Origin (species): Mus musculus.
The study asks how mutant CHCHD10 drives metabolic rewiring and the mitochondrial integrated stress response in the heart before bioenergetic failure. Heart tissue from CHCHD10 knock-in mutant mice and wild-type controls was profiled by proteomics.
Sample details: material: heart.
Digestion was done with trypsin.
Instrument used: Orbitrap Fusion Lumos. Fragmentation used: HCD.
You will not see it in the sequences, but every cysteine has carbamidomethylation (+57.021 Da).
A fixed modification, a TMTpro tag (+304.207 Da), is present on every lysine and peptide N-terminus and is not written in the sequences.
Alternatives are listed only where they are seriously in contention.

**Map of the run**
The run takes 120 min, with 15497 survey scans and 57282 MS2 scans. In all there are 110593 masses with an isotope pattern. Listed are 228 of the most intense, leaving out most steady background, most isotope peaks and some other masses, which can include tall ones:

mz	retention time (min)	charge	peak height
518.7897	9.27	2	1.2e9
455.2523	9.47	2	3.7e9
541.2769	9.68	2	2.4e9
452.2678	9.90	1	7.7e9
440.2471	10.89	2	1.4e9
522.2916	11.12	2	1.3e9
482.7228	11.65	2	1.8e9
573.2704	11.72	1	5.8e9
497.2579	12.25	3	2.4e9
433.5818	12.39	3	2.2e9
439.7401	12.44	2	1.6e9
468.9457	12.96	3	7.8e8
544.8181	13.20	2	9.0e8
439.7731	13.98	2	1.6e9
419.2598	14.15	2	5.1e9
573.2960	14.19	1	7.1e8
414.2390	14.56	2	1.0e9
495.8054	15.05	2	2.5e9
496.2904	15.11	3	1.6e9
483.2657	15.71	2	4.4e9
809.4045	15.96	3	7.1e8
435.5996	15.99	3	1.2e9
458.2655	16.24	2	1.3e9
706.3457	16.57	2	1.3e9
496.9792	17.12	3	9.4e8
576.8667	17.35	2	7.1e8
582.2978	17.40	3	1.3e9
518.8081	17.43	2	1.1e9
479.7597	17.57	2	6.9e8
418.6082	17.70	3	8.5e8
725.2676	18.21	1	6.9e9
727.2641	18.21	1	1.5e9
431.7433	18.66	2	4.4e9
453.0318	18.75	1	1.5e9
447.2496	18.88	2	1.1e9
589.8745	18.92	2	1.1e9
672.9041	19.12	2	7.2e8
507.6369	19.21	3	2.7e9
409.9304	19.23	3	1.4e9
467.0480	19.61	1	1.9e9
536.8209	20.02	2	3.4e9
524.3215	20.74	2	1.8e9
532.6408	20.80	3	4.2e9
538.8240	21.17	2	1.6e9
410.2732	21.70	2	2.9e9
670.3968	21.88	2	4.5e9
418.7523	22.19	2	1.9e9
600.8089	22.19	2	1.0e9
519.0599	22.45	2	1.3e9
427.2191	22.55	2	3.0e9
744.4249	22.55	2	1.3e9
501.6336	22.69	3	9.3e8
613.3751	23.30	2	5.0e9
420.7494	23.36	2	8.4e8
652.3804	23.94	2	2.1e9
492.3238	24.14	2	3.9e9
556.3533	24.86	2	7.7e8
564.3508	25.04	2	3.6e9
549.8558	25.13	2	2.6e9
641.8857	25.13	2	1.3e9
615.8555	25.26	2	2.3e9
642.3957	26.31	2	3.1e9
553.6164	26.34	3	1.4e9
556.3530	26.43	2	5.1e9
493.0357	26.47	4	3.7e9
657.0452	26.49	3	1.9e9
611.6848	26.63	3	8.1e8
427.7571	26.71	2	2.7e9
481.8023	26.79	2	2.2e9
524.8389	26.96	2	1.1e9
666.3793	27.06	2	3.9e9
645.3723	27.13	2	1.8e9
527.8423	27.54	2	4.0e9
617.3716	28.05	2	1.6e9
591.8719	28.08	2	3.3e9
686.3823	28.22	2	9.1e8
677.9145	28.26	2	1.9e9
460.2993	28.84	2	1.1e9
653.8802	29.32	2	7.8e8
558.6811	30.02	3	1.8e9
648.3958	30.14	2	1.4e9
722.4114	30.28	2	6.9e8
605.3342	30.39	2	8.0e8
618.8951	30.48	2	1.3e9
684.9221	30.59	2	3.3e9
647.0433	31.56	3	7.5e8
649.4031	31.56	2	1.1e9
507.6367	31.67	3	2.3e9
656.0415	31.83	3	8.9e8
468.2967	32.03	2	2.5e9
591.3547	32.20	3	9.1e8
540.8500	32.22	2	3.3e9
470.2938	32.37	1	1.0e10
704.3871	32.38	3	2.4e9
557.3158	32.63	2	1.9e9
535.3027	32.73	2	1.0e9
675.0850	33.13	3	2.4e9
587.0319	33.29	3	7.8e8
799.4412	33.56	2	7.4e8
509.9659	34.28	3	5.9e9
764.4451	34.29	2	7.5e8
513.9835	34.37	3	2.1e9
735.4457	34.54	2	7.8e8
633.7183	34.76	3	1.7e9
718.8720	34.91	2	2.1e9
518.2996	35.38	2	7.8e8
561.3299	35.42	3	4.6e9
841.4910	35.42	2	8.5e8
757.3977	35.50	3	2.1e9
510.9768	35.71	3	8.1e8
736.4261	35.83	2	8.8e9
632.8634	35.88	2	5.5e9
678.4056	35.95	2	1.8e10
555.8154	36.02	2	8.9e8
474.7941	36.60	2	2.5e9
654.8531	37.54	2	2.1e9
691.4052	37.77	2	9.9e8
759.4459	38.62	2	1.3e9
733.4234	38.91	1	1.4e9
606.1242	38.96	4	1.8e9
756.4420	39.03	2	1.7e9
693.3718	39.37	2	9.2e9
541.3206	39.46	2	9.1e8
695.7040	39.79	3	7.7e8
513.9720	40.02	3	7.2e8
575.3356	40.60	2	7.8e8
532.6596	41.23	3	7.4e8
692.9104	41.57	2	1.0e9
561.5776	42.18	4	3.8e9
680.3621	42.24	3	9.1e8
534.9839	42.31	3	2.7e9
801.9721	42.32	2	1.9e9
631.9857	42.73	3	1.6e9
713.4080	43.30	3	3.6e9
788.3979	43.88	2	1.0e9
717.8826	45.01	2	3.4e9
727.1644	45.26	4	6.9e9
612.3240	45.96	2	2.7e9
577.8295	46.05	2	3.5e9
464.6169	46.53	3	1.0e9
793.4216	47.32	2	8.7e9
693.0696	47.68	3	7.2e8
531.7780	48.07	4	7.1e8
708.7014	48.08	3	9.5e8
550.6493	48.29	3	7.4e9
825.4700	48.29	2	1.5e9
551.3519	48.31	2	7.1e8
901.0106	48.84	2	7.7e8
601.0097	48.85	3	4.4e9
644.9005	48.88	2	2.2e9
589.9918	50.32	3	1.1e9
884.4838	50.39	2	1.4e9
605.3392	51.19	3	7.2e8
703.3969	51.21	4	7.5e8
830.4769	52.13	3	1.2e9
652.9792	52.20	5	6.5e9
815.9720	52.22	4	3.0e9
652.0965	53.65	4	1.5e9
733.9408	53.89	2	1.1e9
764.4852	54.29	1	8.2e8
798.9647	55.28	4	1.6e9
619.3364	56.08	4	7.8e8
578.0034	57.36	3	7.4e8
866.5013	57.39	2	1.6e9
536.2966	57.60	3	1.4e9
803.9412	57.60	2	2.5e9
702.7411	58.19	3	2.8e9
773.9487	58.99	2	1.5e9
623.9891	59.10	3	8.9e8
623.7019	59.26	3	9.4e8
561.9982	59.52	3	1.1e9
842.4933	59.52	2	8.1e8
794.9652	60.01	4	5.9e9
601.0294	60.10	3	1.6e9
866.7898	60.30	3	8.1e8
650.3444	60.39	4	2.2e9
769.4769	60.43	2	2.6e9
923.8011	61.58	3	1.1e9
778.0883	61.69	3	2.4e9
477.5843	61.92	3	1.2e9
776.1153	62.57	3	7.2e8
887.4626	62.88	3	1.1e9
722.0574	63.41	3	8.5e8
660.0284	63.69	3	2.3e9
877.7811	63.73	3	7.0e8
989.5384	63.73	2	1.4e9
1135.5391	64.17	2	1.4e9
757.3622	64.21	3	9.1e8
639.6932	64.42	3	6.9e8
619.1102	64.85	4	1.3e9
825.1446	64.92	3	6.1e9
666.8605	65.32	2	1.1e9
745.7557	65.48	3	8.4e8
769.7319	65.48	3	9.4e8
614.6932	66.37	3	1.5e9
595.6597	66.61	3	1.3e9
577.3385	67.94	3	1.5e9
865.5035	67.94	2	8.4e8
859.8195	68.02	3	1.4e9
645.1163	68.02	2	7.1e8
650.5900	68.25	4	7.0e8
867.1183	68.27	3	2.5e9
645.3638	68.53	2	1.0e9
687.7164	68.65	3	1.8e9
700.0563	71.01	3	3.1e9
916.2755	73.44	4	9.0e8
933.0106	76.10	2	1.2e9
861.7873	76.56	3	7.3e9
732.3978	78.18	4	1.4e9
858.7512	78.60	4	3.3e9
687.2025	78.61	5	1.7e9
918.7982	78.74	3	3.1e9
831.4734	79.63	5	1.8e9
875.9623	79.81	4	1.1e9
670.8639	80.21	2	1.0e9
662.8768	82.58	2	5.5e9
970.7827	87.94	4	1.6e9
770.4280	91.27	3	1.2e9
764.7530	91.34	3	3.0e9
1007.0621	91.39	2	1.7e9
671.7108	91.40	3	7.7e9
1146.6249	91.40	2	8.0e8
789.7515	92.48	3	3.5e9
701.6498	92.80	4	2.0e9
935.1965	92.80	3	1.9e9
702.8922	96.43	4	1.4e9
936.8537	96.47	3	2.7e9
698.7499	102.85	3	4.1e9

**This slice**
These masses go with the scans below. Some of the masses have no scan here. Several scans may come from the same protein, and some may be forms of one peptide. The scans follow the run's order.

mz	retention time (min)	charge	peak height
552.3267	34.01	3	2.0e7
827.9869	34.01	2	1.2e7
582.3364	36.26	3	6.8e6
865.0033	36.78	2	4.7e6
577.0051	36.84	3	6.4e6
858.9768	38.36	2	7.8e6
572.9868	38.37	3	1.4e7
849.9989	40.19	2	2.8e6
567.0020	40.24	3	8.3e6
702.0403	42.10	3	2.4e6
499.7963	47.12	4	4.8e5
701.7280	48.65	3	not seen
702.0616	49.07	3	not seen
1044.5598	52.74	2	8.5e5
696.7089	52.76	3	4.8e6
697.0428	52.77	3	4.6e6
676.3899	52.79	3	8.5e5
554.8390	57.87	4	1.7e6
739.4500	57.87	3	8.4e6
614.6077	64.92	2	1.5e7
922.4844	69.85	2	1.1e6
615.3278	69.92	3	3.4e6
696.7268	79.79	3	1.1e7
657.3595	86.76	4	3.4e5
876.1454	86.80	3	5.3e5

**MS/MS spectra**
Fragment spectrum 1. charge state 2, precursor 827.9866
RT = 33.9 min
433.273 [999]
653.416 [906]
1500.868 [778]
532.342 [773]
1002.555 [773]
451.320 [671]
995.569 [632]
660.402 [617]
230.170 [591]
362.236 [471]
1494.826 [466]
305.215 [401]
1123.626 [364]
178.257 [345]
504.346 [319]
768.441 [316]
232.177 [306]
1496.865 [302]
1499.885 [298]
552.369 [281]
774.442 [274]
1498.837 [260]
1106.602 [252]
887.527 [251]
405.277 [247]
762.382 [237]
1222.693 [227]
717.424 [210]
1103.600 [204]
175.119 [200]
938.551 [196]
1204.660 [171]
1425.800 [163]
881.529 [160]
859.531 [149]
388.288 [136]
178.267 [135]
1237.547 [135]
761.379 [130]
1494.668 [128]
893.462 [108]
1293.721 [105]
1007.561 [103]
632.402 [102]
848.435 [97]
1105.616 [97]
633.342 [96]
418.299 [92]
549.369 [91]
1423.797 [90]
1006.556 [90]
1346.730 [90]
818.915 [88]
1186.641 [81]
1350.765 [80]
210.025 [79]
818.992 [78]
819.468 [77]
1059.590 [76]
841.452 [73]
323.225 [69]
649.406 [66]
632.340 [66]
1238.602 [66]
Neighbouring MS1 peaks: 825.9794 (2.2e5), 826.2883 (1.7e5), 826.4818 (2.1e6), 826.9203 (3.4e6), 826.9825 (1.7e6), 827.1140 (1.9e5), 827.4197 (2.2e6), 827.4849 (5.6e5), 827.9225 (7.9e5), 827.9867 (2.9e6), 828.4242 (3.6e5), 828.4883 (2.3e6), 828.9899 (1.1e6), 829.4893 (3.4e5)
Best match: GAVQGGLDTTK (confident, 99%)
Fragment matches: 433.273 b2; 653.416 y3; 532.342 b3; 1002.555 b8; 451.320 y1; 995.569 y7; 660.402 b4; 362.236 b1; 305.215 tag ion; 1123.626 y8; 504.346 a3; 768.441 y4; 552.369 y2; 774.442 b6; 1106.602 y8-NH3; 887.527 b7; 405.277 a2; 1222.693 y9; 717.424 b5; 1103.600 b9; 938.551 y6; 1204.660 b10; 881.529 y5; 859.531 a7; 1293.721 y10; 632.402 a4; 1105.616 y8-H2O; 1186.641 b10-H2O; 819.468 precursor-NH3++

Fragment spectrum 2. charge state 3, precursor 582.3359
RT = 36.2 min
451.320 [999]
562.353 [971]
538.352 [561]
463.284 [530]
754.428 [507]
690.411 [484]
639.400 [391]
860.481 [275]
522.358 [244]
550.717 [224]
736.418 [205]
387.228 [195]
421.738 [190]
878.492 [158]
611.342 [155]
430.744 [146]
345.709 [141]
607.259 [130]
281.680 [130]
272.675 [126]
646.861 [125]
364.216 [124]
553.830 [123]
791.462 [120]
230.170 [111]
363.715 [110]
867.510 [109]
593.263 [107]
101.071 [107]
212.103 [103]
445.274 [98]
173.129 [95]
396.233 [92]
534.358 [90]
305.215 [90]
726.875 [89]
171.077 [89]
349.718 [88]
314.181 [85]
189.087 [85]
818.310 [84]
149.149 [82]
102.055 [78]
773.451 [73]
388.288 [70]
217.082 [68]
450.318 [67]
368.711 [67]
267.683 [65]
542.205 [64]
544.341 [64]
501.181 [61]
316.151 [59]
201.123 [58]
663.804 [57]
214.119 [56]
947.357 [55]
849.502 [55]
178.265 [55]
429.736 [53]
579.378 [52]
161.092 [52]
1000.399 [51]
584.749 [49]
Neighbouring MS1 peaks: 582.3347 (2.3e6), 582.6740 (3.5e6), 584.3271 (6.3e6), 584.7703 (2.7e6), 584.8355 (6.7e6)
Best match: GTVQTSLDTSK (confident, 99%)
Fragment matches: 451.320 y1; 562.353 b3; 538.352 y2; 463.284 b2; 754.428 y4; 690.411 b4; 639.400 y3; 860.481 b6-H2O; 736.418 y4-H2O; 878.492 b6; 791.462 b5; 867.510 y5; 101.071 Q immonium; 445.274 b2-H2O; 173.129 TV-CO internal; 534.358 a3; 305.215 tag ion; 171.077 TS-H2O internal; 189.087 TS internal; 773.451 b5-H2O; 217.082 DT internal; 368.711 y4-H2O++; 544.341 b3-H2O; 316.151 SLD internal; 201.123 TV internal; 849.502 y5-H2O; 161.092 TS-CO internal

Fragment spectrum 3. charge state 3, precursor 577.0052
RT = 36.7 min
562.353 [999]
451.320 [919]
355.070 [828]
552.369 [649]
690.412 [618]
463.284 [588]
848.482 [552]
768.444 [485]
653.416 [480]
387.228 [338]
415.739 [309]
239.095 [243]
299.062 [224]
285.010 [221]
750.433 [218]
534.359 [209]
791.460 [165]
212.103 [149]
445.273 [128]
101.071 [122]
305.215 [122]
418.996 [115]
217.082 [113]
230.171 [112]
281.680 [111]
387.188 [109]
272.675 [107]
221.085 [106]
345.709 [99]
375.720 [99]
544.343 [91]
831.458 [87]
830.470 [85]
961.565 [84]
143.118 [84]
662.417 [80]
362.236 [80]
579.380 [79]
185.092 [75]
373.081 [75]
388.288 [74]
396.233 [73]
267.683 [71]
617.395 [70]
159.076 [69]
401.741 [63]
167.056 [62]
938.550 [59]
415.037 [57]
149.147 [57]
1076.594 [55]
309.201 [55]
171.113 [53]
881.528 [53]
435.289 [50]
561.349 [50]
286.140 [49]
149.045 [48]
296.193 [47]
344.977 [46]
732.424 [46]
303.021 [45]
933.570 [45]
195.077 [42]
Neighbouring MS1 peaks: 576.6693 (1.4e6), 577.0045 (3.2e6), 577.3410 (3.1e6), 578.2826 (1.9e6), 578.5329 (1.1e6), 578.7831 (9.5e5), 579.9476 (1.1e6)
Best match: GTVQTGLDTTK (confident, 99%)
Fragment matches: 562.353 b3; 451.320 y1; 552.369 y2; 690.412 b4; 463.284 b2; 848.482 b6; 768.444 y4; 653.416 y3; 750.433 y4-H2O; 534.359 a3; 791.460 b5; 445.273 b2-H2O; 101.071 Q immonium; 305.215 tag ion; 217.082 DT internal; 387.188 TGLD internal; 375.720 y4-H2O++; 544.343 b3-H2O; 831.458 b6-NH3; 830.470 b6-H2O; 961.565 b7; 143.118 GL-CO internal; 662.417 a4; 362.236 b1; 267.683 y2-H2O++; 159.076 TG internal; 938.550 y6; 1076.594 b8; 171.113 GL internal; 881.528 y5; 435.289 a2; 286.140 GLD internal; 933.570 a7

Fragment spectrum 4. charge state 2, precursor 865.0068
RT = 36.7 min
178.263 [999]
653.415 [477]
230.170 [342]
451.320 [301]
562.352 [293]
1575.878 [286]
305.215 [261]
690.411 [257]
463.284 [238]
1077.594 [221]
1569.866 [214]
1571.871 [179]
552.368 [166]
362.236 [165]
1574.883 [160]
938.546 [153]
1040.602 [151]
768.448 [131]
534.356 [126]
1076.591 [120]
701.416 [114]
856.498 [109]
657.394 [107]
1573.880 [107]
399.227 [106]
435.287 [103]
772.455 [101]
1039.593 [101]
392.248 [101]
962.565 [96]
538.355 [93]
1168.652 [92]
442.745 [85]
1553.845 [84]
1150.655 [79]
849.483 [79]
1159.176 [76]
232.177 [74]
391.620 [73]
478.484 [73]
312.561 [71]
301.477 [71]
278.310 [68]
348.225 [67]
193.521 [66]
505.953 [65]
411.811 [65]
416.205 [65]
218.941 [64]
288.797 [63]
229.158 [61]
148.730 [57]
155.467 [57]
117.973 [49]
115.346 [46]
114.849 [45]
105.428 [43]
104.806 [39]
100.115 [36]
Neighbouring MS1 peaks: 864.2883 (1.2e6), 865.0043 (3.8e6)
The same neutral mass as scan 3, in a different charge state and at about the same time. Shared peaks include scan 3's b3, b4, b8, y1, y2, y3, y4 and y6.
Best match: GTVQTGLDTTK (confident, 99%)
Fragment matches: 653.415 y3; 451.320 y1; 562.352 b3; 305.215 tag ion; 690.411 b4; 463.284 b2; 552.368 y2; 362.236 b1; 938.546 y6; 768.448 y4; 534.356 a3; 1076.591 b8; 856.498 precursor-NH3++; 435.287 a2; 1039.593 y7

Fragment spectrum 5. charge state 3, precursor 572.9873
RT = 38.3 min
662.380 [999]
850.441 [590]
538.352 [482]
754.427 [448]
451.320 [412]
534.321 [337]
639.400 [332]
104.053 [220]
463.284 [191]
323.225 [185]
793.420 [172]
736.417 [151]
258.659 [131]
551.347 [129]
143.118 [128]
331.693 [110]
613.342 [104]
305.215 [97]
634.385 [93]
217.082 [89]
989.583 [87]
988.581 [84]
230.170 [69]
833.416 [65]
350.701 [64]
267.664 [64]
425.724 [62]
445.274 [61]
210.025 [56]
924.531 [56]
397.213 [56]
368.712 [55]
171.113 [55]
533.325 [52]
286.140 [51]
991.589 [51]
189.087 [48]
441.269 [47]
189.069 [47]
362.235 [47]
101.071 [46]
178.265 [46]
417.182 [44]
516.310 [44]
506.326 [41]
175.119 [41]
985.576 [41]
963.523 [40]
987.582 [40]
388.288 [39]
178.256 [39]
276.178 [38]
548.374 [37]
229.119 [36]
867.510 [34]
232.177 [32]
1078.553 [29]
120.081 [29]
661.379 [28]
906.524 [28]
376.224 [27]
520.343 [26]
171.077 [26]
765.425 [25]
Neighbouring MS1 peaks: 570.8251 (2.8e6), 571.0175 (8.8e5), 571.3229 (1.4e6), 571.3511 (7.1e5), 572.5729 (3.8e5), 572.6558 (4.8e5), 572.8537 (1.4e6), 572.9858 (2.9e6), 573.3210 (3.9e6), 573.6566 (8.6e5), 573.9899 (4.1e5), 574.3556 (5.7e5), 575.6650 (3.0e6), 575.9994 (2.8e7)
Best match: GTAQMGIDTSK (confident, 99%)
Fragment matches: 662.380 b4; 850.441 b6; 538.352 y2; 754.427 y4; 451.320 y1; 534.321 b3; 639.400 y3; 104.053 M immonium; 463.284 b2; 793.420 b5; 736.417 y4-H2O; 143.118 GI-CO internal; 305.215 tag ion; 634.385 a4; 217.082 DT internal; 833.416 b6-NH3; 445.274 b2-H2O; 924.531 y6; 368.712 y4-H2O++; 171.113 GI internal; 286.140 GID internal; 189.087 TS internal; 189.069 MG internal; 362.235 b1; 101.071 Q immonium; 417.182 MGID internal; 516.310 b3-H2O; 506.326 a3; 963.523 b7; 229.119 ID internal; 867.510 y5; 1078.553 b8; 906.524 y6-H2O; 520.343 y2-H2O; 171.077 TS-H2O internal; 765.425 a5

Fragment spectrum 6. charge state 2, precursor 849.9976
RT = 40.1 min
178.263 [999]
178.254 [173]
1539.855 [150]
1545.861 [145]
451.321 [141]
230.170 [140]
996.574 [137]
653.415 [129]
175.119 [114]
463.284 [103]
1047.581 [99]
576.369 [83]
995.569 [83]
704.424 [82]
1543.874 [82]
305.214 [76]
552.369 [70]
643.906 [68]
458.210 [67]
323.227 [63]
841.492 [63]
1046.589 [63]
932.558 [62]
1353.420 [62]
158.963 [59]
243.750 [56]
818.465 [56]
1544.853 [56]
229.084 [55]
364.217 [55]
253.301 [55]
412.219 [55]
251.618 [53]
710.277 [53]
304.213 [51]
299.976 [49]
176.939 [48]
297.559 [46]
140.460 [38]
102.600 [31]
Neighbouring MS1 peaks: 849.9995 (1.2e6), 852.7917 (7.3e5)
Best match: GTIQGGLDTTK (confident, 99%)
Fragment matches: 451.321 y1; 653.415 y3; 463.284 b2; 576.369 b3; 995.569 y7; 704.424 b4; 305.214 tag ion; 552.369 y2; 841.492 precursor-NH3++; 1046.589 b8; 818.465 b6

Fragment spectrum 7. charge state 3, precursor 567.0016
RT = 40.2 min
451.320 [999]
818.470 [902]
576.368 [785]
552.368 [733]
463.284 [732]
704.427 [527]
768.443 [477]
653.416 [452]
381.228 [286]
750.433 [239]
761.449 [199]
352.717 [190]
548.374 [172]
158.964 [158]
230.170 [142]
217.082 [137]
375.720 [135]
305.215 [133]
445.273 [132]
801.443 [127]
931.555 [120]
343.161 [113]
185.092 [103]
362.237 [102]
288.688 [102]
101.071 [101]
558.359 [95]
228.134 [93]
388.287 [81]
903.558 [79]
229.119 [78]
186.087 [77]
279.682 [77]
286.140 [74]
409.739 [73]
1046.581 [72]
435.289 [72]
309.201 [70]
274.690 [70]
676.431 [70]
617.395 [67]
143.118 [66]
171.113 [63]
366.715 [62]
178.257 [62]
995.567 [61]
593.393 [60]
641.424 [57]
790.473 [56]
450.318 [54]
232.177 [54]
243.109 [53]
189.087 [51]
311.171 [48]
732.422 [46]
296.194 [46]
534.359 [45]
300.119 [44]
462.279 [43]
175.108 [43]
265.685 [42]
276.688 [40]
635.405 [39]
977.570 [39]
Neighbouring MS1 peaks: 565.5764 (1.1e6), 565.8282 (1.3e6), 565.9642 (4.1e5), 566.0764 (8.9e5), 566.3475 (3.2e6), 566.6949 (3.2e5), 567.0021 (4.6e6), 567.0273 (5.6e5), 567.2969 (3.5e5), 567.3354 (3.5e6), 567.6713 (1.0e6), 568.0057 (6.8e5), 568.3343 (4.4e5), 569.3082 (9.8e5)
Same neutral mass as scan 6, in a different charge state and at about the same time. The peaks in common include that scan's b3, b4, b6, b8, y1, y2, y3 and y7.
Best match: GTIQGGLDTTK (confident, 99%)
Fragment matches: 451.320 y1; 818.470 b6; 576.368 b3; 552.368 y2; 463.284 b2; 704.427 b4; 768.443 y4; 653.416 y3; 750.433 y4-H2O; 761.449 b5; 548.374 a3; 217.082 DT internal; 375.720 y4-H2O++; 305.215 tag ion; 445.273 b2-H2O; 801.443 b6-NH3; 931.555 b7; 343.161 GGLD internal; 362.237 b1; 101.071 Q immonium; 558.359 b3-H2O; 228.134 GGL internal; 903.558 a7; 229.119 LD internal; 186.087 QG internal; 286.140 GLD internal; 1046.581 b8; 435.289 a2; 676.431 a4; 143.118 GL-CO internal; 171.113 GL internal; 995.567 y7; 790.473 a6; 243.109 QGG internal; 189.087 DT-CO internal; 534.359 y2-H2O; 276.688 y2++; 635.405 y3-H2O

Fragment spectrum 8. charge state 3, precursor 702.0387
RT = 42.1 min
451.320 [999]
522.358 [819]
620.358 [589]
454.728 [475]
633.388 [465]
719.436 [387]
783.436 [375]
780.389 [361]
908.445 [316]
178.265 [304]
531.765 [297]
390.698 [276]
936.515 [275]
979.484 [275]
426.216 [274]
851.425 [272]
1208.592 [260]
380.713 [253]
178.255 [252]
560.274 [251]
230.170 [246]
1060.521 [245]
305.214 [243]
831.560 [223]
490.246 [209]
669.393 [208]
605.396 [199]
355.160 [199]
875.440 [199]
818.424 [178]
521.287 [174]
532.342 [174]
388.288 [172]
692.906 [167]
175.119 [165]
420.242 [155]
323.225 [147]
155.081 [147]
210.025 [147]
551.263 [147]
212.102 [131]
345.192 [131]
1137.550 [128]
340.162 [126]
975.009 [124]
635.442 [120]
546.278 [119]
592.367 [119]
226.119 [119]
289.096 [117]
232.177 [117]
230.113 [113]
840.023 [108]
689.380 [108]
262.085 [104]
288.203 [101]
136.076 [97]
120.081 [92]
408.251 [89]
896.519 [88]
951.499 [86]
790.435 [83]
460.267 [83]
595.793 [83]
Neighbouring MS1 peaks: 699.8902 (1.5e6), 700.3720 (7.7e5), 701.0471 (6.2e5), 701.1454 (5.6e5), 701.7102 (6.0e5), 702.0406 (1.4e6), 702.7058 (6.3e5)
Best match: DTVCAGATGAINM(+15.99)AK (confident, 99%)
Fragment matches: 451.320 y1; 522.358 y2; 620.358 b3; 719.436 y4-CH4SO; 783.436 y4; 780.389 b4; 908.445 b6; 979.484 b7; 851.425 b5; 1208.592 b10; 305.214 tag ion; 669.393 y3; 605.396 y3-CH4SO; 521.287 b2; 420.242 b1; 212.102 GAT-H2O internal; 1137.550 b9; 592.367 a3; 289.096 CAG internal; 230.113 GAT internal; 896.519 y5

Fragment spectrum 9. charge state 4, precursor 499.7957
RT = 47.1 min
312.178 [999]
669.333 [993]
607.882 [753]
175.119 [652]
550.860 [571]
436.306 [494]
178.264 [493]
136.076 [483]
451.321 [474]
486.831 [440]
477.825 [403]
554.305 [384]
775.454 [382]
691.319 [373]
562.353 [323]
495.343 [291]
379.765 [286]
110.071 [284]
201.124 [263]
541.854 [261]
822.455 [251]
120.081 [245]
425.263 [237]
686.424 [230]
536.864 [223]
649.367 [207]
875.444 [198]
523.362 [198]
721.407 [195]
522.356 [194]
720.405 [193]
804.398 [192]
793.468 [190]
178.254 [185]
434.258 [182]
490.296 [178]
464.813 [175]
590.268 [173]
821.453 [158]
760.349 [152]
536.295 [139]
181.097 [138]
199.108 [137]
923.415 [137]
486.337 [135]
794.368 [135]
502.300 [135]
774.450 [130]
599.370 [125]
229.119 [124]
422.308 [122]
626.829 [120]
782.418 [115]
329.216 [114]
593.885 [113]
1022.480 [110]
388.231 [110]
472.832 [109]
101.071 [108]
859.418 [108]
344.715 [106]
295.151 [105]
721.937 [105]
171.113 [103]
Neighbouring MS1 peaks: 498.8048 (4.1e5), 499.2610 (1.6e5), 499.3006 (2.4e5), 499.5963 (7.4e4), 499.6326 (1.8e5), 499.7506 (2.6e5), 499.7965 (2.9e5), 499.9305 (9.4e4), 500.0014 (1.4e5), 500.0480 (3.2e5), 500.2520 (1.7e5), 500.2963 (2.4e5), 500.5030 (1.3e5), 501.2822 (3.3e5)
Best match: RVVVITQNIDELHR (confident, 99%)
Fragment matches: 312.178 y2; 669.333 y5; 607.882 b8++; 175.119 y1; 550.860 b7++; 436.306 b5++; 486.831 b6++; 477.825 b6-H2O++; 554.305 y4; 379.765 b4++; 110.071 H immonium; 201.124 ID-CO internal; 541.854 b7-H2O++; 425.263 y3; 536.295 y4-H2O; 599.370 b8-NH3++; 229.119 ID internal; 782.418 y6; 101.071 Q immonium; 295.151 y2-NH3; 721.937 b10++

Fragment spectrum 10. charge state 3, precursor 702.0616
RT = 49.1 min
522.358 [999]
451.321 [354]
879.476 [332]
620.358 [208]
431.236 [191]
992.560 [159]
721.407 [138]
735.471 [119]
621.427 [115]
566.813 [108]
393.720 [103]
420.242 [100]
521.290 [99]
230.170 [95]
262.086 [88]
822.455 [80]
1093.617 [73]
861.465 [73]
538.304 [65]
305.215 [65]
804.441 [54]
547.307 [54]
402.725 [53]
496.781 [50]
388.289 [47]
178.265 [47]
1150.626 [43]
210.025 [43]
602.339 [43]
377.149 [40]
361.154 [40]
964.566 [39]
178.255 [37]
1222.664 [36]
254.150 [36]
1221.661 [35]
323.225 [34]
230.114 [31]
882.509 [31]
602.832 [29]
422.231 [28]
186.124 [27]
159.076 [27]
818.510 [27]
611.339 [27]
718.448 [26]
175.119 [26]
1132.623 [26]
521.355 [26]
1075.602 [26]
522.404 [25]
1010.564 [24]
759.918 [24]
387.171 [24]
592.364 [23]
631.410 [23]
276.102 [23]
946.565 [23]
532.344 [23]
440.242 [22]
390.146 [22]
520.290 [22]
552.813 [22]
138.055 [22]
Best match: DTVTTGLTGAM(+15.99)NVAK with an M+1 precursor (confident, 99%)
Fragment matches: 522.358 y2; 451.321 y1; 879.476 b6; 620.358 b3; 992.560 b7; 721.407 b4; 735.471 y4; 621.427 y3; 420.242 b1; 521.290 b2; 262.086 M(+15.99)N internal; 822.455 b5; 1093.617 b8; 861.465 b6-H2O; 305.215 tag ion; 804.441 b5-H2O; 547.307 y8-H2O++; 1150.626 b9; 377.149 TGAM(+15.99) internal; 361.154 M(+15.99)NV internal; 964.566 a7; 1222.664 b10 iso1; 1221.661 b10; 230.114 TGA internal; 882.509 y5; 159.076 TG internal; 818.510 y5-CH4SO; 718.448 y4-NH3; 1132.623 b9-H2O; 1075.602 b8-H2O; 1010.564 y7; 592.364 a3; 276.102 GAM(+15.99) internal; 946.565 y7-CH4SO; 390.146 GAM(+15.99)N internal

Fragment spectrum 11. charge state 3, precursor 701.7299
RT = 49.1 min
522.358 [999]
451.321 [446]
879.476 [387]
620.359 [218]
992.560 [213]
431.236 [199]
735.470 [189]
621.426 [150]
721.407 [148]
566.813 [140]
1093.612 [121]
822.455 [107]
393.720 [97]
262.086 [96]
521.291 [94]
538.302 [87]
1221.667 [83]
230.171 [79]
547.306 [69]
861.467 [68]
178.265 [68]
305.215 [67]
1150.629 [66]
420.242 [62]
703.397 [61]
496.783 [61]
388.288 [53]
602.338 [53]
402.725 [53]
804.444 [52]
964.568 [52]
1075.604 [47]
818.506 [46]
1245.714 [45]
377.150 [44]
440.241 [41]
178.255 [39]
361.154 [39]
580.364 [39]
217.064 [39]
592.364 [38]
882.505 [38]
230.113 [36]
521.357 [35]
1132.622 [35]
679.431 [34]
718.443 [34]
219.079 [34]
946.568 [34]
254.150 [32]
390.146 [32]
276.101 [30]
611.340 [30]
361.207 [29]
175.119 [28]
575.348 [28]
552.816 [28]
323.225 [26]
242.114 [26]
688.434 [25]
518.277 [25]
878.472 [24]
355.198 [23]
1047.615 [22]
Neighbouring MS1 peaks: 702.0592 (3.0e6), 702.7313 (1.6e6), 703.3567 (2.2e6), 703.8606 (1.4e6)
Best match: DTVTTGLTGAM(+15.99)NVAK (confident, 99%)
Fragment matches: 522.358 y2; 451.321 y1; 879.476 b6; 620.359 b3; 992.560 b7; 735.470 y4; 621.426 y3; 721.407 b4; 1093.612 b8; 822.455 b5; 262.086 M(+15.99)N internal; 521.291 b2; 1221.667 b10; 547.306 y8-H2O++; 861.467 b6-H2O; 305.215 tag ion; 1150.629 b9; 420.242 b1; 703.397 b4-H2O; 804.444 b5-H2O; 964.568 a7; 1075.604 b8-H2O; 818.506 y5-CH4SO; 377.150 TGAM(+15.99) internal; 361.154 M(+15.99)NV internal; 592.364 a3; 882.505 y5; 230.113 TGA internal; 1132.622 b9-H2O; 718.443 y4-NH3; 219.079 AM(+15.99) internal; 946.568 y7-CH4SO; 390.146 GAM(+15.99)N internal; 276.101 GAM(+15.99) internal; 1047.615 y8-CH4SO

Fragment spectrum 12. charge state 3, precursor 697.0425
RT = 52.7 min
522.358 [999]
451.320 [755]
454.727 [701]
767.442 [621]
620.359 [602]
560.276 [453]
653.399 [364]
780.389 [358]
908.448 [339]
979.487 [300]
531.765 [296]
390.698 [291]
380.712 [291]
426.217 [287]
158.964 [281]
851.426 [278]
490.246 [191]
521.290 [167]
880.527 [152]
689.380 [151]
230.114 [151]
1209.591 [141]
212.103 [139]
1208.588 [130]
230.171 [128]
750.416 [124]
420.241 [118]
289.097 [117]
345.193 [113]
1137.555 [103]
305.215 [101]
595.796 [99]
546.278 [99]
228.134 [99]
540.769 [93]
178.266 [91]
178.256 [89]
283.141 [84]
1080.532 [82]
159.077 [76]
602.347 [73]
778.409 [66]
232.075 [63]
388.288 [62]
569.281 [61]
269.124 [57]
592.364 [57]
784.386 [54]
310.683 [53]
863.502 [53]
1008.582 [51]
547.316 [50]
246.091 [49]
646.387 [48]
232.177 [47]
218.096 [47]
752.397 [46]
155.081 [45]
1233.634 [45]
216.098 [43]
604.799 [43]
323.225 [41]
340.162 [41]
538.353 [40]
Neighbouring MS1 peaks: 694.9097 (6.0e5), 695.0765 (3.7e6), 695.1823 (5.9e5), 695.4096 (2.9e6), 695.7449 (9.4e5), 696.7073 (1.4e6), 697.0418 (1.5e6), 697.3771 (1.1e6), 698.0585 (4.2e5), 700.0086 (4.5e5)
Best match: DTVCAGATGAINMAK with an M+1 precursor (confident, 99%)
Fragment matches: 522.358 y2; 451.320 y1; 767.442 y4; 620.359 b3; 653.399 y3; 780.389 b4; 908.448 b6; 979.487 b7; 851.426 b5; 521.290 b2; 880.527 y5; 230.114 GAT internal; 1209.591 b10 iso1; 212.103 GAT-H2O internal; 1208.588 b10; 750.416 y4-NH3; 420.241 b1; 289.097 CAG internal; 1137.555 b9; 305.215 tag ion; 228.134 IN internal; 1080.532 b8; 159.077 TG internal; 602.347 b3-H2O; 232.075 CA internal; 592.364 a3; 863.502 y5-NH3; 1008.582 y7; 246.091 NM internal; 218.096 NM-CO internal; 752.397 a4

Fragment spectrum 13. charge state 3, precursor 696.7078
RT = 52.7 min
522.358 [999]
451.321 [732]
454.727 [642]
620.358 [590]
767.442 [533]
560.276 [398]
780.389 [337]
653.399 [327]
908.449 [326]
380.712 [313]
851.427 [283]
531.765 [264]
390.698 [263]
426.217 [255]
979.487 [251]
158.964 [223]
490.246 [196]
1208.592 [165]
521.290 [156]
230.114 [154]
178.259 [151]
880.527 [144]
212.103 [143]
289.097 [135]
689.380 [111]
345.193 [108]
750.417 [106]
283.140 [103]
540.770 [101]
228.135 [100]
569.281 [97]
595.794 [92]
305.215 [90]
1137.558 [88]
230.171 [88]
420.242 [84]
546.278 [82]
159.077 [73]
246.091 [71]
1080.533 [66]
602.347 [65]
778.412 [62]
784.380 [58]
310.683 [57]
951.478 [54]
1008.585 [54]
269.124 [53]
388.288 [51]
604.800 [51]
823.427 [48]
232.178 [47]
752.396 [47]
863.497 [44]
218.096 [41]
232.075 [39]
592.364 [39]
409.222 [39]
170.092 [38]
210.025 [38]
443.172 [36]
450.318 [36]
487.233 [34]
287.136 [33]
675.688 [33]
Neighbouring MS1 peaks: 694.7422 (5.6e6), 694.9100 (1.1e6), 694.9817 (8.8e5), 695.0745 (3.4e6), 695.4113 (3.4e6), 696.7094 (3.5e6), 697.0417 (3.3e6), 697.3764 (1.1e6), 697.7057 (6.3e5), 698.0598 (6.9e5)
Against scan 8, the neutral mass is about 15.99 Da lighter. The peaks in common include that scan's b4, b5, b6, b7, b9, b10, y1 and y2. Moved by the same mass: that scan's y3 to 653.399, y4 to 767.442, y5 to 880.527.
Best match: DTVCAGATGAINMAK (confident, 99%)
Fragment matches: 522.358 y2; 451.321 y1; 620.358 b3; 767.442 y4; 780.389 b4; 653.399 y3; 908.449 b6; 851.427 b5; 979.487 b7; 1208.592 b10; 521.290 b2; 230.114 GAT internal; 880.527 y5; 212.103 GAT-H2O internal; 289.097 CAG internal; 750.417 y4-NH3; 228.135 IN internal; 305.215 tag ion; 1137.558 b9; 420.242 b1; 159.077 TG internal; 246.091 NM internal; 1080.533 b8; 602.347 b3-H2O; 1008.585 y7; 823.427 a5; 752.396 a4; 863.497 y5-NH3; 218.096 NM-CO internal; 232.075 CA internal; 592.364 a3; 287.136 GATG internal

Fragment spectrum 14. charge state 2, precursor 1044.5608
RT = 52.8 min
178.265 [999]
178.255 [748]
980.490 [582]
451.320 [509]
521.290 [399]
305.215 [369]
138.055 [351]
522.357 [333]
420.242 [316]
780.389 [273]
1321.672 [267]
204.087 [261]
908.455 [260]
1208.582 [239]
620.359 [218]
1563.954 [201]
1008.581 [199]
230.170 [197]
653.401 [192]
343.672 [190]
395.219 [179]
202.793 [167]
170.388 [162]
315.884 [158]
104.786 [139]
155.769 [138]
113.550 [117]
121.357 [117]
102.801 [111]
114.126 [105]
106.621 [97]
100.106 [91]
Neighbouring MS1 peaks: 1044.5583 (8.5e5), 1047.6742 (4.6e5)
Same neutral mass as scan 13, at another charge and at about the same time. The peaks in common include scan 13's b3, b4, b6, b10, y1, y2, y3 and y7.
Best match: DTVCAGATGAINMAK (confident, 99%)
Fragment matches: 451.320 y1; 521.290 b2; 305.215 tag ion; 522.357 y2; 420.242 b1; 780.389 b4; 1321.672 b11; 908.455 b6; 1208.582 b10; 620.359 b3; 1008.581 y7; 653.401 y3

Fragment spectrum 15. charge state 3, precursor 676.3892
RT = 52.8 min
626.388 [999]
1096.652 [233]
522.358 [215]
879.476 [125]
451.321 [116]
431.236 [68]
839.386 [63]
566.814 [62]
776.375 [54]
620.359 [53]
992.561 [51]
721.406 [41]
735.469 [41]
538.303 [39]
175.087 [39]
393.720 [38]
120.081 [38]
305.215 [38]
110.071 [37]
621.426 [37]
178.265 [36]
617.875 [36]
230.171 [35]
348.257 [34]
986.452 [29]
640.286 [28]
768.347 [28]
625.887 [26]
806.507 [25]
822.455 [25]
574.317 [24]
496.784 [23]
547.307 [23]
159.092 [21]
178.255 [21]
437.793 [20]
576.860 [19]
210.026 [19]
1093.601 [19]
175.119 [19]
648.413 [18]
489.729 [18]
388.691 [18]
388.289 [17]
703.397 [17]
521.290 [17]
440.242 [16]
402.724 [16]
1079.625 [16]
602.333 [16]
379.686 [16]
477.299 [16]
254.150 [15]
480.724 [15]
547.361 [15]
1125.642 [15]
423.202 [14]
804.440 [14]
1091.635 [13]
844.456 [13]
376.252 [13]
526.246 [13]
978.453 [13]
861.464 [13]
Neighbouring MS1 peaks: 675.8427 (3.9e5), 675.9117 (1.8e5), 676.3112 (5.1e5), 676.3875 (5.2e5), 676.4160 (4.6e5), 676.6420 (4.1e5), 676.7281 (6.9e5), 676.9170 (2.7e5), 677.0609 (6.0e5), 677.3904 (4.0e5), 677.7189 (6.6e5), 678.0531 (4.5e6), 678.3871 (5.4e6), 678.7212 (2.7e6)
Best match: DTVTTGLTGAANVAK (probable, 90%)
Fragment matches: 522.358 y2; 879.476 b6; 451.321 y1; 620.359 b3; 992.561 b7; 721.406 b4; 735.469 y4; 305.215 tag ion; 621.426 y3; 806.507 y5; 822.455 b5; 1093.601 b8; 703.397 b4-H2O; 521.290 b2; 804.440 b5-H2O; 861.464 b6-H2O

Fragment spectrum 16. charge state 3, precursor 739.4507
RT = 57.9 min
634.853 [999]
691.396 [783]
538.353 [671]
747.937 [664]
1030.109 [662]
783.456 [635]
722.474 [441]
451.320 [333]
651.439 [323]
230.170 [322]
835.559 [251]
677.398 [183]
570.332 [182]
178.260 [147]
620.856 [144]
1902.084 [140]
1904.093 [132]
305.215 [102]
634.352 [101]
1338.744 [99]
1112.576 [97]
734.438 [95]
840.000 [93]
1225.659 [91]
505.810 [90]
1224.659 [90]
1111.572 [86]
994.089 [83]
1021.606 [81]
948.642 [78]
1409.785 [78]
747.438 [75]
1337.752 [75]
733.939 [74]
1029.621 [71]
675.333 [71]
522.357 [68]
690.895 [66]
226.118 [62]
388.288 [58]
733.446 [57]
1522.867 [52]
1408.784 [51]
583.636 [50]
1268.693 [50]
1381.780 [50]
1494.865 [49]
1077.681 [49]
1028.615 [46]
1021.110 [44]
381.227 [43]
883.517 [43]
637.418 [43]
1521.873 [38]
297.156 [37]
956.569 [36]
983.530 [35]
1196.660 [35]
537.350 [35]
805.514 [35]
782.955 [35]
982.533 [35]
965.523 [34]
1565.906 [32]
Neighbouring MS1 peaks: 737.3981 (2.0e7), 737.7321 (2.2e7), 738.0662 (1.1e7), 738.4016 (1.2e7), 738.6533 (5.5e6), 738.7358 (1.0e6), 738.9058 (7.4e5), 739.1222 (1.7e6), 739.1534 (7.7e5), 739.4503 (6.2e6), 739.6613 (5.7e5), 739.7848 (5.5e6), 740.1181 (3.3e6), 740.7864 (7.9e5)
Best match: GKSEEEILAISK (confident, 99%)
Fragment matches: 634.853 b6++; 691.396 b7++; 538.353 y2; 747.937 b8++; 783.456 b9++; 722.474 y4; 451.320 y1; 651.439 y3; 835.559 y5; 570.332 b5++; 305.215 tag ion; 840.000 b10++; 505.810 b4++; 948.642 y6; 733.446 precursor-H2O+++; 1268.693 b6; 1381.780 b7; 1494.865 b8; 1077.681 y7; 883.517 b11++; 1565.906 b9

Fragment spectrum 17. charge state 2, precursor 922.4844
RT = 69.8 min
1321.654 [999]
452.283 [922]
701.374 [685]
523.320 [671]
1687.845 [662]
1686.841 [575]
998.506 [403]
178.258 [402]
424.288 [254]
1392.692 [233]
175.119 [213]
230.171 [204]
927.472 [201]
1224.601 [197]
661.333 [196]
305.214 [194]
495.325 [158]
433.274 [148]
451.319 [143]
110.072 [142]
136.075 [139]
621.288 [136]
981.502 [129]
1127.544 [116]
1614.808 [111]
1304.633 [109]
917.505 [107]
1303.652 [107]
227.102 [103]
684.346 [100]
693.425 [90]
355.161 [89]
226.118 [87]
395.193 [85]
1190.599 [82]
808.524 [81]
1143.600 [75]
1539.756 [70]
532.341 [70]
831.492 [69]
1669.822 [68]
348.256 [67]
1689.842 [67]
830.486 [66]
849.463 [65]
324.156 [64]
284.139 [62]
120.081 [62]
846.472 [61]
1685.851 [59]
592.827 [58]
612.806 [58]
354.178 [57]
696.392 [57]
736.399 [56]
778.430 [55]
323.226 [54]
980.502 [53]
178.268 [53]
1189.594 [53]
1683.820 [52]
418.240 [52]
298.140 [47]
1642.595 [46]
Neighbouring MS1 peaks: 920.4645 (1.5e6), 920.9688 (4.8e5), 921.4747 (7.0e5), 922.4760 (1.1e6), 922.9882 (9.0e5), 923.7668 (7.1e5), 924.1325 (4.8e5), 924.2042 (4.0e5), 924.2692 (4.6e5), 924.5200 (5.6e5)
Best match: FAPPEAPEPWSGVR (confident, 99%)
Fragment matches: 1321.654 y12; 452.283 b1; 701.374 y6; 523.320 b2; 998.506 y9; 424.288 a1; 1392.692 y13; 175.119 y1; 927.472 y8; 1224.601 y11; 661.333 y12++; 305.214 tag ion; 495.325 a2; 621.288 PPEAPE internal; 1127.544 y10; 1304.633 y12-NH3; 917.505 b6; 1303.652 y12-H2O; 227.102 PE internal; 684.346 y6-NH3; 395.193 APPE internal; 1143.600 b8; 324.156 PPE internal; 284.139 PW internal; 120.081 F immonium; 846.472 b5; 612.806 y11++; 980.502 y9-H2O; 418.240 y4; 298.140 PEA internal

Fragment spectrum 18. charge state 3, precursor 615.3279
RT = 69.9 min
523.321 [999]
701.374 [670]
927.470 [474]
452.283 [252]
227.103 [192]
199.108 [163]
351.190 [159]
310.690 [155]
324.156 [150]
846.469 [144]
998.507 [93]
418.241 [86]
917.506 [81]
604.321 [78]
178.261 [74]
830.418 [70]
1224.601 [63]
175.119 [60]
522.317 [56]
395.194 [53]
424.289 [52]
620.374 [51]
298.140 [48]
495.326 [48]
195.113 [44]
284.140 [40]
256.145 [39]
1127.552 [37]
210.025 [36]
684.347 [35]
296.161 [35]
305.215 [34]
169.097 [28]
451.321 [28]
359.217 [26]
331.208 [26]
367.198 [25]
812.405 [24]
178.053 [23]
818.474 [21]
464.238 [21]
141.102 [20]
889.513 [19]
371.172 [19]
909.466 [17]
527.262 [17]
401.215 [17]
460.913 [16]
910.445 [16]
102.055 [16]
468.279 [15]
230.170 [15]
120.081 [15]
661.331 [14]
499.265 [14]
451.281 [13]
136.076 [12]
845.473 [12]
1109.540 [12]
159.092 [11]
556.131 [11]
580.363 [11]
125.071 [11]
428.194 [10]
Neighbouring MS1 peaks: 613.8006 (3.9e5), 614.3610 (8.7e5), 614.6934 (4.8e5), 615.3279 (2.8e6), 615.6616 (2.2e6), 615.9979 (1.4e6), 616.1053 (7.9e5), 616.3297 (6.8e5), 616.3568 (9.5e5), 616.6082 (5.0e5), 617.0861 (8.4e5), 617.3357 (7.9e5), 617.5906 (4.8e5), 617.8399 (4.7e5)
The same neutral mass as scan 17, in a different charge state and at about the same time. Shared peaks include that scan's y1, y4, y6, y8, y9, y10, y11 and y12++.
Best match: FAPPEAPEPWSGVR (confident, 99%)
Fragment matches: 523.321 b2; 701.374 y6; 927.470 y8; 452.283 b1; 227.103 PE internal; 199.108 PE-CO internal; 351.190 y6++; 324.156 PPE internal; 846.469 b5; 998.507 y9; 418.241 y4; 917.506 b6; 604.321 y5; 830.418 y7; 1224.601 y11; 175.119 y1; 395.194 APPE internal; 424.289 a1; 620.374 b3; 298.140 PEA internal; 495.326 a2; 195.113 PP internal; 284.140 PW internal; 256.145 PW-CO internal; 1127.552 y10; 684.347 y6-NH3; 305.215 tag ion; 169.097 AP internal; 331.208 y3; 812.405 y7-H2O; 818.474 a5; 464.238 y8++; 141.102 AP-CO internal; 889.513 a6; 371.172 PWS internal; 909.466 y8-H2O; 527.262 PWSGV internal; 401.215 y4-NH3; 910.445 y8-NH3; 102.055 E immonium; 120.081 F immonium; 661.331 y12++; 1109.540 y10-H2O; 159.092 W immonium; 428.194 PWSG internal

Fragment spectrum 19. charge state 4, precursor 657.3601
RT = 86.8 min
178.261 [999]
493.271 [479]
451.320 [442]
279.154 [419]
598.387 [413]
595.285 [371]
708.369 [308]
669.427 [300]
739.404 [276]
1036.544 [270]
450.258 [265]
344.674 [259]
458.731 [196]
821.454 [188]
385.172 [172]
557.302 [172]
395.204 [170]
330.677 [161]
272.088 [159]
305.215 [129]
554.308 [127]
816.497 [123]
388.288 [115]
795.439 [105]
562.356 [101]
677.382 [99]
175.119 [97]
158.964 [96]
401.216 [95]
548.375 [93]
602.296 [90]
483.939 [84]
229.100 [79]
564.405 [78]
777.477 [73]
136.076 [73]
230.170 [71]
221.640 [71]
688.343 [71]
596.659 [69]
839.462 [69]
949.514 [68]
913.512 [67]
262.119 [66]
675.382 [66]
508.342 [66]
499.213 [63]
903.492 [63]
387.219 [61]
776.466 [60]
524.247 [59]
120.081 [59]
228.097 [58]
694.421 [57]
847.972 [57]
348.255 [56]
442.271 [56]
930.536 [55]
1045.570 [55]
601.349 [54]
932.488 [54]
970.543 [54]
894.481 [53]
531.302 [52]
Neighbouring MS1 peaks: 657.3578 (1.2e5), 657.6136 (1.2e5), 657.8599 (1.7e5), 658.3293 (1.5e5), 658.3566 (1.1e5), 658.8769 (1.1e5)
Best match: HDMLDKEISQLIAEGYR (confident, 99%)
Fragment matches: 493.271 b7+++; 279.154 b2++; 595.285 y5; 708.369 y6; 739.404 b7++; 1036.544 y9; 450.258 b6+++; 344.674 b3++; 458.731 b5++; 821.454 y7; 557.302 b2; 395.204 y3; 305.215 tag ion; 562.356 KE internal; 677.382 DKE internal; 175.119 y1; 401.216 b4++; 136.076 Y immonium; 221.640 b1++; 688.343 b3; 839.462 b9++; 949.514 y8; 913.512 y13++; 903.492 b10++; 524.247 y4; 442.271 b1; 932.488 y8-NH3; 894.481 b10-H2O++

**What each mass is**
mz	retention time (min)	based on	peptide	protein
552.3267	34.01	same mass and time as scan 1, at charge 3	GAVQGGLDTTK	Plin4
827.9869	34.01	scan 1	GAVQGGLDTTK	Plin4
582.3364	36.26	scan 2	GTVQTSLDTSK	Plin4
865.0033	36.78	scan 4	GTVQTGLDTTK	Plin4
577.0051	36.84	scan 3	GTVQTGLDTTK	Plin4
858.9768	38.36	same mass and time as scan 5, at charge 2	GTAQMGIDTSK	Plin4
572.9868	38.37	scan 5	GTAQMGIDTSK	Plin4
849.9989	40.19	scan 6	GTIQGGLDTTK	Plin4
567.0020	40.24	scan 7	GTIQGGLDTTK	Plin4
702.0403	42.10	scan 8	DTVCAGATGAINM(+15.99)AK	Plin4
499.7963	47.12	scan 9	RVVVITQNIDELHR	Sirt5
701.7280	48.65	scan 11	DTVTTGLTGAM(+15.99)NVAK	Plin4
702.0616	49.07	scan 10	DTVTTGLTGAM(+15.99)NVAK with an M+1 precursor	Plin4
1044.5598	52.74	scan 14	DTVCAGATGAINMAK	Plin4
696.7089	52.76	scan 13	DTVCAGATGAINMAK	Plin4
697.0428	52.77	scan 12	DTVCAGATGAINMAK with an M+1 precursor	Plin4
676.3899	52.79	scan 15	DTVTTGLTGAANVAK	Plin4
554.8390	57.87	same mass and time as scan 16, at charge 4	GKSEEEILAISK	Ces2g
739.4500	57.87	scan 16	GKSEEEILAISK	Ces2g
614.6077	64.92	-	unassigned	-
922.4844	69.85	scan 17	FAPPEAPEPWSGVR	Ces2g (or a close relative)
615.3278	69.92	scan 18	FAPPEAPEPWSGVR	Ces2g (or a close relative)
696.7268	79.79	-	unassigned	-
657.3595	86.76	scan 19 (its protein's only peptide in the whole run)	HDMLDKEISQLIAEGYR	Swi5 (rests on one peptide)
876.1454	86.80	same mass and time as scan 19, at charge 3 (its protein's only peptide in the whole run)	HDMLDKEISQLIAEGYR	Swi5 (rests on one peptide)

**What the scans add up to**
- Scans 1, 2, 3, 4, 5, 6, 7, 8, 10, 11, 12, 13, 14 and 15: 8 peptides of Perilipin-4 (Plin4, O88492). These scans cover residues 180-190, 213-223, 264-289, 345-355, 693-707, 957-971 and 1027-1037 of its 1403 residues.
- Scans 16, 17 and 18: 2 peptides of Carboxylic ester hydrolase (Ces2g, E9PV38). These scans cover residues 75-88 and 295-306 of its 560 residues. 1 of the peptides could also come from a close relative.